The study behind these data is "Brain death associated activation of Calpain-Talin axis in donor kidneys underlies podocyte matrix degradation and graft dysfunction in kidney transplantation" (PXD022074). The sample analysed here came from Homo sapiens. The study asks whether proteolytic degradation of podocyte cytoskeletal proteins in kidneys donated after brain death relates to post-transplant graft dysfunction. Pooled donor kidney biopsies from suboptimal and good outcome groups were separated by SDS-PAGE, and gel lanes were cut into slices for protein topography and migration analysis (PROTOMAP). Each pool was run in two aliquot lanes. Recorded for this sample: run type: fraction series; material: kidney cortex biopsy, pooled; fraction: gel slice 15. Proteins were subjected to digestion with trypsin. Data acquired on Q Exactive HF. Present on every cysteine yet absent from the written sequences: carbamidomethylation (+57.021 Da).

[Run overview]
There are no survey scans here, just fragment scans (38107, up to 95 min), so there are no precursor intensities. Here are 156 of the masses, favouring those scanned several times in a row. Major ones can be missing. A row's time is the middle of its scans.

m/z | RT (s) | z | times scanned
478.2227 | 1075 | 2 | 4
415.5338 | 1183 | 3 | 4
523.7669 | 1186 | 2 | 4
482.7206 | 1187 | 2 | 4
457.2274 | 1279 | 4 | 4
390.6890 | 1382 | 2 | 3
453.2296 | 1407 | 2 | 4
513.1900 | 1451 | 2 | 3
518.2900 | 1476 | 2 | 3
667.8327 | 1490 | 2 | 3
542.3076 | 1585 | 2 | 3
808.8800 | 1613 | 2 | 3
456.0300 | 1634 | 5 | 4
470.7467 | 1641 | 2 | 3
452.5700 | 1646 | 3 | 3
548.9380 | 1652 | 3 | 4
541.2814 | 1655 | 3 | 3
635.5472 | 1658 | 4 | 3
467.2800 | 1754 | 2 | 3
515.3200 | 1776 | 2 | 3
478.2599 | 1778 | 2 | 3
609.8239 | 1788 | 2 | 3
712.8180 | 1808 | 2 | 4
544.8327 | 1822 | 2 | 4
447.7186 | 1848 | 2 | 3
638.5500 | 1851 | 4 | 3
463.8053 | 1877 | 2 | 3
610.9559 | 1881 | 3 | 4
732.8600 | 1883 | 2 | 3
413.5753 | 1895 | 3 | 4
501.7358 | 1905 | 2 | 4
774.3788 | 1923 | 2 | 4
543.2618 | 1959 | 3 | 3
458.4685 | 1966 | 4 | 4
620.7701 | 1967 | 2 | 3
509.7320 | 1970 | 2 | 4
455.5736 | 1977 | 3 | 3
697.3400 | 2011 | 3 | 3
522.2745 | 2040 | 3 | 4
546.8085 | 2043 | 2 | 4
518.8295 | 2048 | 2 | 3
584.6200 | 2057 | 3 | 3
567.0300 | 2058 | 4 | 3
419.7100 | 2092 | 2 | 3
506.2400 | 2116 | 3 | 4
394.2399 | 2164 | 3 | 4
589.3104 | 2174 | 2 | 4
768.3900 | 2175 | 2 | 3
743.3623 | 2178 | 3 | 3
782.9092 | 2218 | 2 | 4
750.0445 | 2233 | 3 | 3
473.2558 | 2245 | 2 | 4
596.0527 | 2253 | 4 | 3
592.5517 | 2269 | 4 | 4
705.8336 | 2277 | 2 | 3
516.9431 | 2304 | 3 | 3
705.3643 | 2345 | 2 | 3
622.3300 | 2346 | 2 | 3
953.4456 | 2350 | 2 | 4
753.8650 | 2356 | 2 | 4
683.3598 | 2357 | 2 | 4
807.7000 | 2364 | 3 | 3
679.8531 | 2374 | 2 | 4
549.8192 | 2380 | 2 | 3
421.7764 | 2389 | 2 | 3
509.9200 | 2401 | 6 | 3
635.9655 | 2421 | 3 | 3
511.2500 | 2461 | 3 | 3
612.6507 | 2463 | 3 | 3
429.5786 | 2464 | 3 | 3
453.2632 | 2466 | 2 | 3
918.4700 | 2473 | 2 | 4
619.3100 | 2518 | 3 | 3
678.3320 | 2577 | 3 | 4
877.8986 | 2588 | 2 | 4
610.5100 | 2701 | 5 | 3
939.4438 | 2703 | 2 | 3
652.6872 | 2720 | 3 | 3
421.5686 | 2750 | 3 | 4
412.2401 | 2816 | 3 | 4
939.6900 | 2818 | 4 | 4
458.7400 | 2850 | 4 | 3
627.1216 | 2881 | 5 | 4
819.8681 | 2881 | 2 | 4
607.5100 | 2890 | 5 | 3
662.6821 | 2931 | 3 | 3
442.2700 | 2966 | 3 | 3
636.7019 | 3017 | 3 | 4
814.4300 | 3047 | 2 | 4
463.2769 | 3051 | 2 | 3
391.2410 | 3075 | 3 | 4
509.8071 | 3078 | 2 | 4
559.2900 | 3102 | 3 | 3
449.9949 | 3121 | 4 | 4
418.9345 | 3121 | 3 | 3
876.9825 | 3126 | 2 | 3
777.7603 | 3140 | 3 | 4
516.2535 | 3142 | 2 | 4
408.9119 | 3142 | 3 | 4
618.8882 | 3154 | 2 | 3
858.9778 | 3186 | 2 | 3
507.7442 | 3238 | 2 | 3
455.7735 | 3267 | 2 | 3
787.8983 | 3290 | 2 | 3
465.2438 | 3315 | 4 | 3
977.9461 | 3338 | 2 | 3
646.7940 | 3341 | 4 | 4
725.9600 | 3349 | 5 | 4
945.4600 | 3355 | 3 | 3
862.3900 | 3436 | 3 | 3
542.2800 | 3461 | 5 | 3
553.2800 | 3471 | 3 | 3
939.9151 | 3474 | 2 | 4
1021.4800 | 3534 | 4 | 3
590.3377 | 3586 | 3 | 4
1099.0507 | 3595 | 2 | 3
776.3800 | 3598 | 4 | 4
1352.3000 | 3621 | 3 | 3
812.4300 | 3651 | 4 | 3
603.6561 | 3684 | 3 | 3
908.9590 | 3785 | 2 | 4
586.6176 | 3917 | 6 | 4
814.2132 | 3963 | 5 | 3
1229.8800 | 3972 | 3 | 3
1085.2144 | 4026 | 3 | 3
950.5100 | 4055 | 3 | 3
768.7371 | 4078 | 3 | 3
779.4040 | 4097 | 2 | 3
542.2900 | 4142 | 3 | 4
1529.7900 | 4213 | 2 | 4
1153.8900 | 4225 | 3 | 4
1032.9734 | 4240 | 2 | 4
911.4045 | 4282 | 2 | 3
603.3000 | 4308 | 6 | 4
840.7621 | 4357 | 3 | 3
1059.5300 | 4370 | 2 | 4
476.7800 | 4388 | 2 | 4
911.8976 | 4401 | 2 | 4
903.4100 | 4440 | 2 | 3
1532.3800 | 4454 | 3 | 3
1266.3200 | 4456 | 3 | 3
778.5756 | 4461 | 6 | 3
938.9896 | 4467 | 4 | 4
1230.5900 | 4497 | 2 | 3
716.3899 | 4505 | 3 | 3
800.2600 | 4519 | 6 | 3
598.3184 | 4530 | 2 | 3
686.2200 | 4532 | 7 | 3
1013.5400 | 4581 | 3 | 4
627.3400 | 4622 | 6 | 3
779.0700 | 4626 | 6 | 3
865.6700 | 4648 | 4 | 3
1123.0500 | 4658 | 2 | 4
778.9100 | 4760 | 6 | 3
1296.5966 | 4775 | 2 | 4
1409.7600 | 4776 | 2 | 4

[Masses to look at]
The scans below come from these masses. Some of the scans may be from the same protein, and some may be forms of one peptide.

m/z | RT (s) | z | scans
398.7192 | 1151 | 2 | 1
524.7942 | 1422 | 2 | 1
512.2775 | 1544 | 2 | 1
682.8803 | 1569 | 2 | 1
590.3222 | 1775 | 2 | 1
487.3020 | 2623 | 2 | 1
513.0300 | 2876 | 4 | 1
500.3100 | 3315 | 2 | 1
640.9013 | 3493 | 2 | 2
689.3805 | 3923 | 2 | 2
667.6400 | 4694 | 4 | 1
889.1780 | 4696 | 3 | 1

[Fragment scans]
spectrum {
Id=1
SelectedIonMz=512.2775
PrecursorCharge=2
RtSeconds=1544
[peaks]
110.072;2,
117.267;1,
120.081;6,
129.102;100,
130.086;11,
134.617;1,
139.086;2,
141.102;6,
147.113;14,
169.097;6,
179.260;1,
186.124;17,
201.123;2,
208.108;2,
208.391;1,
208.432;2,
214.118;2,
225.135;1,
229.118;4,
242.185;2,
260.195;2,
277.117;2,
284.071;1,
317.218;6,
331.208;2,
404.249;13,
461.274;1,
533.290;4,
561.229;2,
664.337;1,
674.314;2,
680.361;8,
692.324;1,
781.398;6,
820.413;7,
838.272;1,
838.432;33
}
Ion assignments: 129.102 (y_1-H2O) | 838.432 (y_8) | 186.124 (b_2) | 147.113 (y_1) | 404.249 (y_4) | 130.086 (y_1-NH3) | 680.361 (y_6) | 820.413 (y_8-H2O) | 169.097 (b_2-NH3) | 120.081 (immonium F) | 781.398 (y_7) | 317.218 (y_3) | 533.290 (y_5) | 277.117 (int FE) | 242.185 (y_2-H2O) | 260.195 (y_2) | 225.135 (b_3-H2O)
Interpretation: GKGTFESGLK [99%]

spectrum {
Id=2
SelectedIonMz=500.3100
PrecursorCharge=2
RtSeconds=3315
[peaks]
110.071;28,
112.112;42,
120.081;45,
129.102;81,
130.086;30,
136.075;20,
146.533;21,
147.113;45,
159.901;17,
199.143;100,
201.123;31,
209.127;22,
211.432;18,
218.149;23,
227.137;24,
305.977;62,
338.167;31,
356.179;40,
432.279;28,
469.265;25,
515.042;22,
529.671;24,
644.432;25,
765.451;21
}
Ion assignments: 199.143 (a_2) | 129.102 (y_1-H2O) | 147.113 (y_1) | 112.112 (a_1) | 356.179 (b_3) | 338.167 (b_3-H2O) | 201.123 (y_2-NH3) | 130.086 (y_1-NH3) | 432.279 (y_4) | 469.265 (b_4) | 644.432 (y_6) | 227.137 (b_2) | 218.149 (y_2) | 209.127 (b_2-H2O)
Interpretation: (+26)-LSEIVTLAK [90%]

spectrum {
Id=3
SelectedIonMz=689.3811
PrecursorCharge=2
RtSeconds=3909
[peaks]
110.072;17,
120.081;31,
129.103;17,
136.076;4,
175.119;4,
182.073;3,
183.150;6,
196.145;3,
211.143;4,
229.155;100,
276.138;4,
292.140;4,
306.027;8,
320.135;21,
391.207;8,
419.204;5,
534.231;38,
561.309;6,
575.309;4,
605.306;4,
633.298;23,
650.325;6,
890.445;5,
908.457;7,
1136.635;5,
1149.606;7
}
Ion assignments: 229.155 (y_2) | 534.231 (b_5) | 120.081 (immonium F) | 633.298 (b_6) | 320.135 (b_3) | 110.072 (immonium H) | 391.207 (a_4) | 908.457 (b_8) | 1149.606 (b_10) | 890.445 (b_8-H2O) | 419.204 (b_4) | 575.309 (b_10²⁺) | 605.306 (a_6) | 211.143 (y_2-H2O) | 292.140 (a_3)
Interpretation: (pyro)-QAHVDVKFQLPI [99%]

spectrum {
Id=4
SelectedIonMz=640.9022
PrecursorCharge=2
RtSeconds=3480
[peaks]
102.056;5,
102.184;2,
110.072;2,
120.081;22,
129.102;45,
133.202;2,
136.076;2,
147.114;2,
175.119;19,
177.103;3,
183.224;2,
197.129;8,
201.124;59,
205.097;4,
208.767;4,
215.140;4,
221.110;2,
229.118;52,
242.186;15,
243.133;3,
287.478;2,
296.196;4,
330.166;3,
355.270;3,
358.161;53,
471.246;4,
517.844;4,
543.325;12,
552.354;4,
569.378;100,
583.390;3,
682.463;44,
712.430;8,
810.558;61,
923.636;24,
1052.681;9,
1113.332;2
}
Ion assignments: 569.378 (y_5) | 810.558 (y_7) | 201.124 (a_2) | 358.161 (b_3) | 229.118 (b_2) | 682.463 (y_6) | 923.636 (y_8) | 175.119 (y_1) | 242.186 (int IK) | 1052.681 (y_9) | 712.430 (b_6) | 197.129 (int PV) | 102.056 (immonium E) | 552.354 (y_5-NH3) | 517.844 (y_9-H2O²⁺) | 215.140 (int LE-CO) | 471.246 (b_4) | 296.196 (int PVV) | 583.390 (y_10²⁺) | 243.133 (int LE) | 330.166 (a_3) | 355.270 (int IKI)
Interpretation: DLEIKIPVVVR [99%]

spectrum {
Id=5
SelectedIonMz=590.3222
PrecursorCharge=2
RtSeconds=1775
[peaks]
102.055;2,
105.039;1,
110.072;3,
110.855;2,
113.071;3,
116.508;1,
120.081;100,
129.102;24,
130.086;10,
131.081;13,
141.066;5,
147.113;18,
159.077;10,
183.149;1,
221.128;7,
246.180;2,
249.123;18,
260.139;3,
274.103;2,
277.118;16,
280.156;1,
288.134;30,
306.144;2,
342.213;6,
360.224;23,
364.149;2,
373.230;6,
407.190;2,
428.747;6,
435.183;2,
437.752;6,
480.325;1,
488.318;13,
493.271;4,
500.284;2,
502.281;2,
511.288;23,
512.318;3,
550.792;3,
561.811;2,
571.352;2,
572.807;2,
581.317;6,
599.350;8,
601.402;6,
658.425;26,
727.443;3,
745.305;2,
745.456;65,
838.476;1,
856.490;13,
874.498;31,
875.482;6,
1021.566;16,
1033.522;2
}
Ion assignments: 120.081 (immonium F) | 745.456 (y_8) | 874.498 (y_9) | 288.134 (b_3-H2O) | 658.425 (y_7) | 129.102 (y_1-H2O) | 511.288 (y_10²⁺) | 360.224 (y_4) | 147.113 (y_1) | 249.123 (int TF) | 1021.566 (y_10) | 277.118 (int FE) | 488.318 (y_5) | 856.490 (y_9-H2O) | 131.081 (a_2) | 130.086 (y_1-NH3) | 159.077 (b_2) | 221.128 (int TF-CO) | 373.230 (y_8²⁺) | 342.213 (y_4-H2O) | 428.747 (y_9-H2O²⁺) | 437.752 (y_9²⁺) | 581.317 (precursor-H2O²⁺) | 601.402 (y_6) | 141.066 (b_2-H2O) | 727.443 (y_8-H2O) | 306.144 (b_3) | 246.180 (y_2) | 502.281 (y_10-H2O²⁺) | 1033.522 (b_11) | 364.149 (int FES) | 407.190 (a_4) | 274.103 (int ESG) | 435.183 (b_4) | 102.055 (immonium E) | 561.811 (y_11²⁺)
Interpretation: GTFESGLKGGVK [99%]

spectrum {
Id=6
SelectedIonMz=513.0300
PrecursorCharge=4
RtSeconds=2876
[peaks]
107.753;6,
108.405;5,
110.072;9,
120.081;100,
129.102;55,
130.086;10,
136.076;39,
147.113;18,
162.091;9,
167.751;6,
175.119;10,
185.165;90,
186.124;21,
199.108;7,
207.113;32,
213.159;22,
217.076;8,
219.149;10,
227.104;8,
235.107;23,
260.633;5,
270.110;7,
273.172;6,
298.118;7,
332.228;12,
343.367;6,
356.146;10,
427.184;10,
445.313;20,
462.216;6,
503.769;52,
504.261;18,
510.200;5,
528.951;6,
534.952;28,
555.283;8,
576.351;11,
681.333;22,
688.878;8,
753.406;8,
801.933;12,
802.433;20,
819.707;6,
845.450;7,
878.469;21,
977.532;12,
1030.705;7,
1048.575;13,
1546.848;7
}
Ion assignments: 120.081 (immonium F) | 185.165 (a_2) | 129.102 (y_1-H2O) | 207.113 (int FS-CO) | 534.952 (y_15³⁺) | 235.107 (int FS) | 213.159 (b_2) | 186.124 (int GK) | 878.469 (y_8) | 802.433 (y_15²⁺ iso1) | 445.313 (y_4) | 147.113 (y_1) | 1048.575 (y_10) | 801.933 (y_15²⁺) | 977.532 (y_9) | 332.228 (y_3) | 576.351 (y_5) | 130.086 (y_1-NH3) | 427.184 (int PEEA) | 356.146 (int PEE) | 227.104 (int PE) | 688.878 (y_13²⁺) | 753.406 (y_14²⁺) | 845.450 (y_16²⁺) | 199.108 (int PE-CO)
Interpretation: IVFSPEEAKAVSSQMIGKK [99%]

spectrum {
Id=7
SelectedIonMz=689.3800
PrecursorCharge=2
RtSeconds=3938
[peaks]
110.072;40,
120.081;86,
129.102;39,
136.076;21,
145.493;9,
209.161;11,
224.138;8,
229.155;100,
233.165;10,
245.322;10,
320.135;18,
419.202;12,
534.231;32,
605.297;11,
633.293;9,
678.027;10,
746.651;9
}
The same precursor as scan 3 and at about the same time. Shared peaks include that scan's b_3, b_4, b_5, b_6 and y_2.
Ion assignments: 229.155 (y_2) | 120.081 (immonium F) | 110.072 (immonium H) | 534.231 (b_5) | 320.135 (b_3) | 419.202 (b_4) | 633.293 (b_6)
Interpretation: (pyro)-QAHVDVKFQLPI [90%]

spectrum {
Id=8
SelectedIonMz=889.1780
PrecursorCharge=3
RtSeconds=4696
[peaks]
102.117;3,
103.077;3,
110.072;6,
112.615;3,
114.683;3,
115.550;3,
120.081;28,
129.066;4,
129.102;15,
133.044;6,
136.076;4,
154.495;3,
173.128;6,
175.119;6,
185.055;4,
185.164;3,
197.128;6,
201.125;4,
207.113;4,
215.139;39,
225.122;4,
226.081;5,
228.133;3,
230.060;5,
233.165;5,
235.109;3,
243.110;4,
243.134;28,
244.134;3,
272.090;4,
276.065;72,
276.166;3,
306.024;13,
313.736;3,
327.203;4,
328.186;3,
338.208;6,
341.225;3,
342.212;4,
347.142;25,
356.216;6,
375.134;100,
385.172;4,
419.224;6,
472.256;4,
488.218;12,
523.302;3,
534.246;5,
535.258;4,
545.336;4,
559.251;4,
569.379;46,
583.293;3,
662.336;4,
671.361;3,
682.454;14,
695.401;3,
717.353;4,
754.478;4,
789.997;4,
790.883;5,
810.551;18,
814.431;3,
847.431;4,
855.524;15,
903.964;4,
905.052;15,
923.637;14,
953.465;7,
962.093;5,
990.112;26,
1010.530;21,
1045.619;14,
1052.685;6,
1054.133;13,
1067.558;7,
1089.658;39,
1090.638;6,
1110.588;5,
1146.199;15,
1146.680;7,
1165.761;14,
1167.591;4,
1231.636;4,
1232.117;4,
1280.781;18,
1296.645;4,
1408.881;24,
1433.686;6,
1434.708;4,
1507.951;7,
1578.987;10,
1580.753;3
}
Against scan 4, this peptide measures about 1384.72 Da heavier. The peaks in common include that scan's y_1, y_5, y_6, y_7, y_8 and y_9.
Ion assignments: 375.134 (b_3) | 276.065 (b_2) | 569.379 (y_5) | 215.139 (int LE-CO) | 1089.658 (y_20²⁺) | 243.134 (int LE) | 990.112 (y_18²⁺) | 347.142 (a_3) | 1408.881 (y_12) | 1280.781 (y_11) | 810.551 (y_7) | 1146.199 (y_21²⁺) | 855.524 (y_15²⁺) | 905.052 (y_16²⁺) | 923.637 (y_8) | 682.454 (y_6) | 1045.619 (y_19-NH3²⁺) | 1165.761 (y_10) | 1054.133 (y_19²⁺) | 488.218 (b_4) | 1578.987 (y_14) | 1507.951 (y_13) | 338.208 (int LEI-H2O) | 356.216 (int LEI) | 1052.685 (y_9) | 197.128 (int PV) | 175.119 (y_1) | 133.044 (a_1) | 559.251 (b_5) | 789.997 (y_14²⁺) | 754.478 (y_13²⁺) | 225.122 (int LE-H2O) | 328.186 (int DVI)
Interpretation: CDVIAQGIVMAVKDLEIKIPVVVR [99%]

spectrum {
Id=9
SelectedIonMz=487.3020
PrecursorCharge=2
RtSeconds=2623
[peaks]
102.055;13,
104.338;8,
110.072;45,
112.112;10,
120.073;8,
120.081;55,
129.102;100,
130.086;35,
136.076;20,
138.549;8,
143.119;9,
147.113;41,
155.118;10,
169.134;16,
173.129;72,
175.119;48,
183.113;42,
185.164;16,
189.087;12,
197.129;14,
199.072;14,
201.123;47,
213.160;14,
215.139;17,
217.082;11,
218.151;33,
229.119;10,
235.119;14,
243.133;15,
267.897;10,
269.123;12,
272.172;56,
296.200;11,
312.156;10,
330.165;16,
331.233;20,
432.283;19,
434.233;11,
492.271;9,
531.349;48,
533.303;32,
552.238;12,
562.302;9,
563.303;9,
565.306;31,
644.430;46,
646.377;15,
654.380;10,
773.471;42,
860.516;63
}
Against scan 2, the neutral mass is about 26.02 Da lighter. Recurring here: that scan's y_1, y_2, y_4 and y_6. Moved by the same mass: scan 2's b_2 to 201.123, b_3 to 330.165.
Ion assignments: 129.102 (y_1-H2O) | 173.129 (a_2) | 860.516 (y_8) | 531.349 (y_5) | 201.123 (b_2) | 644.430 (y_6) | 773.471 (y_7) | 183.113 (b_2-H2O) | 147.113 (y_1) | 130.086 (y_1-NH3) | 218.151 (y_2) | 331.233 (y_3) | 432.283 (y_4) | 215.139 (int TL) | 330.165 (b_3) | 185.164 (int IV-CO) | 243.133 (int EI) | 197.129 (int TL-H2O) | 199.072 (int SE-H2O) | 213.160 (int IV) | 102.055 (immonium E) | 189.087 (int SE-CO) | 217.082 (int SE) | 312.156 (b_3-H2O)
Interpretation: LSEIVTLAK [99%]

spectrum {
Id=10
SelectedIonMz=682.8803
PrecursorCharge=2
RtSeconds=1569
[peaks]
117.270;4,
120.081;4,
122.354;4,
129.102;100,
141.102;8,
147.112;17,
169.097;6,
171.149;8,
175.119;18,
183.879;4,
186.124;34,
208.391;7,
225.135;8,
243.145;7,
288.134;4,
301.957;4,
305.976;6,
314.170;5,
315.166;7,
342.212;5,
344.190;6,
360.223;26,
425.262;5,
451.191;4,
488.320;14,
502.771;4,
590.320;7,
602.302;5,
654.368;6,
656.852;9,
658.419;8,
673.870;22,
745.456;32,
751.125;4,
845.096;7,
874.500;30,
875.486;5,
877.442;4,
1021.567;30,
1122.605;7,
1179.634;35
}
Against scan 5, the neutral mass is about 185.12 Da heavier. Shared peaks include that scan's y_1, y_4, y_5, y_7, y_8, y_9 and y_10. Moved by the same mass, divided by the ion's charge: that scan's b_2 to 344.190 (b_4 here), y_11²⁺ to 654.368 (y_13²⁺ here).
Ion assignments: 129.102 (y_1-H2O) | 1179.634 (y_12) | 186.124 (b_2) | 745.456 (y_8) | 1021.567 (y_10) | 874.500 (y_9) | 360.223 (y_4) | 673.870 (precursor-H2O²⁺) | 147.112 (y_1) | 488.320 (y_5) | 658.419 (y_7) | 225.135 (b_3-H2O) | 590.320 (y_12²⁺) | 1122.605 (y_11) | 243.145 (b_3) | 169.097 (b_2-NH3) | 344.190 (b_4) | 654.368 (y_13²⁺) | 342.212 (y_4-H2O) | 877.442 (b_9) | 502.771 (y_10-NH3²⁺) | 120.081 (immonium F)
Interpretation: GKGTFESGLKGGVK [99%]

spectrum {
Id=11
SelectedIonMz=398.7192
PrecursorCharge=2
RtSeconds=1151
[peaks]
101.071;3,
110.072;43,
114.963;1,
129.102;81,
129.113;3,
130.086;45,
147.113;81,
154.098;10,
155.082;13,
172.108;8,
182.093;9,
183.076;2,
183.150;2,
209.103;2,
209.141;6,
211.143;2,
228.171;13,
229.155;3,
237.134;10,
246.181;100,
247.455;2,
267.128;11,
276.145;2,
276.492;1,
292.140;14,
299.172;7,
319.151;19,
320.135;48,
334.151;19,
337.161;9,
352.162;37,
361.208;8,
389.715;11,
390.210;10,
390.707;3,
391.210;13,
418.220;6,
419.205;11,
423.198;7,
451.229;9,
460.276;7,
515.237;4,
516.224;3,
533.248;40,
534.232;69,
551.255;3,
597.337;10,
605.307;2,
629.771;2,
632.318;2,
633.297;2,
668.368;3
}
Ion assignments: 246.181 (y_2) | 147.113 (y_1) | 129.102 (y_1-H2O) | 534.232 (b_5-NH3) | 320.135 (b_3-NH3) | 130.086 (y_1-NH3) | 110.072 (immonium H) | 533.248 (b_5-H2O) | 352.162 (int HVD) | 319.151 (b_3-H2O) | 228.171 (y_2-H2O) | 267.128 (b_5-H2O²⁺) | 419.205 (b_4-NH3) | 389.715 (precursor-H2O²⁺) | 390.210 (precursor-NH3²⁺) | 237.134 (int HV) | 597.337 (y_5) | 451.229 (int HVDV) | 182.093 (b_2-H2O) | 337.161 (b_3) | 172.108 (a_2) | 361.208 (y_3) | 299.172 (y_5²⁺) | 460.276 (y_4) | 423.198 (int AHVD) | 209.141 (int HV-CO) | 418.220 (b_4-H2O) | 101.071 (a_1) | 229.155 (y_2-NH3) | 668.368 (y_6) | 551.255 (b_5) | 209.103 (int AH) | 183.076 (b_2-NH3) | 632.318 (b_6-H2O) | 633.297 (b_6-NH3)
Interpretation: QAHVDVK [99%]

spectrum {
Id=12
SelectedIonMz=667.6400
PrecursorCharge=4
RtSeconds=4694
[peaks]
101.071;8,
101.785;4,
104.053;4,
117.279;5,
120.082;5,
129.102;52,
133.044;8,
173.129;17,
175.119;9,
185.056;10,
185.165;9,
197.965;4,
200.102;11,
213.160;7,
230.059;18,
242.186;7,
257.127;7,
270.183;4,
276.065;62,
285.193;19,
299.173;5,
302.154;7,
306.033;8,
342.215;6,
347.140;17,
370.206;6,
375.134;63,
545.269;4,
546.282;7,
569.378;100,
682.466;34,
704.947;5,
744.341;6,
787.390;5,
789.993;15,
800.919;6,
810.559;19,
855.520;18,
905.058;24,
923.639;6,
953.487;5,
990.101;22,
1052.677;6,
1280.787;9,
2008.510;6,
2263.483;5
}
Ion assignments: 569.378 (y_5) | 375.134 (b_3) | 276.065 (b_2) | 682.466 (y_6) | 905.058 (y_16²⁺) | 990.101 (y_18²⁺) | 285.193 (y_5²⁺) | 810.559 (y_7) | 855.520 (y_15²⁺) | 347.140 (a_3) | 789.993 (y_14²⁺) | 200.102 (int AQ) | 1280.787 (y_11) | 175.119 (y_1) | 185.165 (int VI-CO) | 133.044 (a_1) | 101.071 (immonium Q) | 242.186 (int IK) | 257.127 (int AQG) | 302.154 (int VMA) | 213.160 (int VI) | 370.206 (int IAQG) | 744.341 (b_7) | 923.639 (y_8) | 1052.677 (y_9) | 299.173 (int QGI) | 704.947 (y_12²⁺) | 270.183 (int GIV) | 104.053 (immonium M)
Interpretation: CDVIAQGIVMAVKDLEIKIPVVVR isolated at M+2 [99%]

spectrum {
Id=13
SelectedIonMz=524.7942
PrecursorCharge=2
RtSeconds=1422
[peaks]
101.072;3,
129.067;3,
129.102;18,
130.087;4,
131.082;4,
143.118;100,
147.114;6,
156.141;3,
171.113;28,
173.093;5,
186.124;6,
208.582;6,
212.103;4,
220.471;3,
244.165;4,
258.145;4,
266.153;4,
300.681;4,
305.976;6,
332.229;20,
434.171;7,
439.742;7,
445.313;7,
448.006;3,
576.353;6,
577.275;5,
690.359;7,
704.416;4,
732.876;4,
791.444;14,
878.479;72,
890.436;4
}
Against scan 6, this peptide measures about 1000.52 Da lighter. Shared peaks include that scan's y_1, y_3, y_4, y_5 and y_8.
Ion assignments: 143.118 (a_2) | 878.479 (y_8) | 171.113 (b_2) | 332.229 (y_3) | 129.102 (y_1-H2O) | 791.444 (y_7) | 434.171 (int SSQM) | 445.313 (y_4) | 439.742 (y_8²⁺) | 147.114 (y_1) | 576.353 (y_5) | 186.124 (int GK) | 258.145 (b_3) | 704.416 (y_6) | 130.087 (y_1-NH3) | 101.072 (immonium Q)
Interpretation: AVSSQMIGKK [99%]

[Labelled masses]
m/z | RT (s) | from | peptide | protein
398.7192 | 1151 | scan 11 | QAHVDVK | SUCLA2
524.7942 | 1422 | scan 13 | AVSSQMIGKK | SUCLA2
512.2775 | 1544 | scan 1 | GKGTFESGLK | SUCLA2
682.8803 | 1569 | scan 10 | GKGTFESGLKGGVK | SUCLA2
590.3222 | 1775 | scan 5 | GTFESGLKGGVK | SUCLA2
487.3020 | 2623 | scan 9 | LSEIVTLAK | SUCLA2
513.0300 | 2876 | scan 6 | IVFSPEEAKAVSSQMIGKK | SUCLA2
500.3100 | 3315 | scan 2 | (+26)-LSEIVTLAK | SUCLA2
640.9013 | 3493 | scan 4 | DLEIKIPVVVR | SUCLA2
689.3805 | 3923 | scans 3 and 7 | (pyro)-QAHVDVKFQLPI | SUCLA2
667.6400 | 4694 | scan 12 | CDVIAQGIVMAVKDLEIKIPVVVR isolated at M+2 | SUCLA2
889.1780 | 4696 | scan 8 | CDVIAQGIVMAVKDLEIKIPVVVR | SUCLA2

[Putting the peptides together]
- Scans 1, 2, 3, 4, 5, 6, 7, 8, 9, 10, 11, 12 and 13: 10 peptides of Succinate--CoA ligase [ADP-forming] subunit beta, mitochondrial (SUCLA2, Q9P2R7). These scans cover residues 107-139, 384-407 and 443-463 of its 463 residues.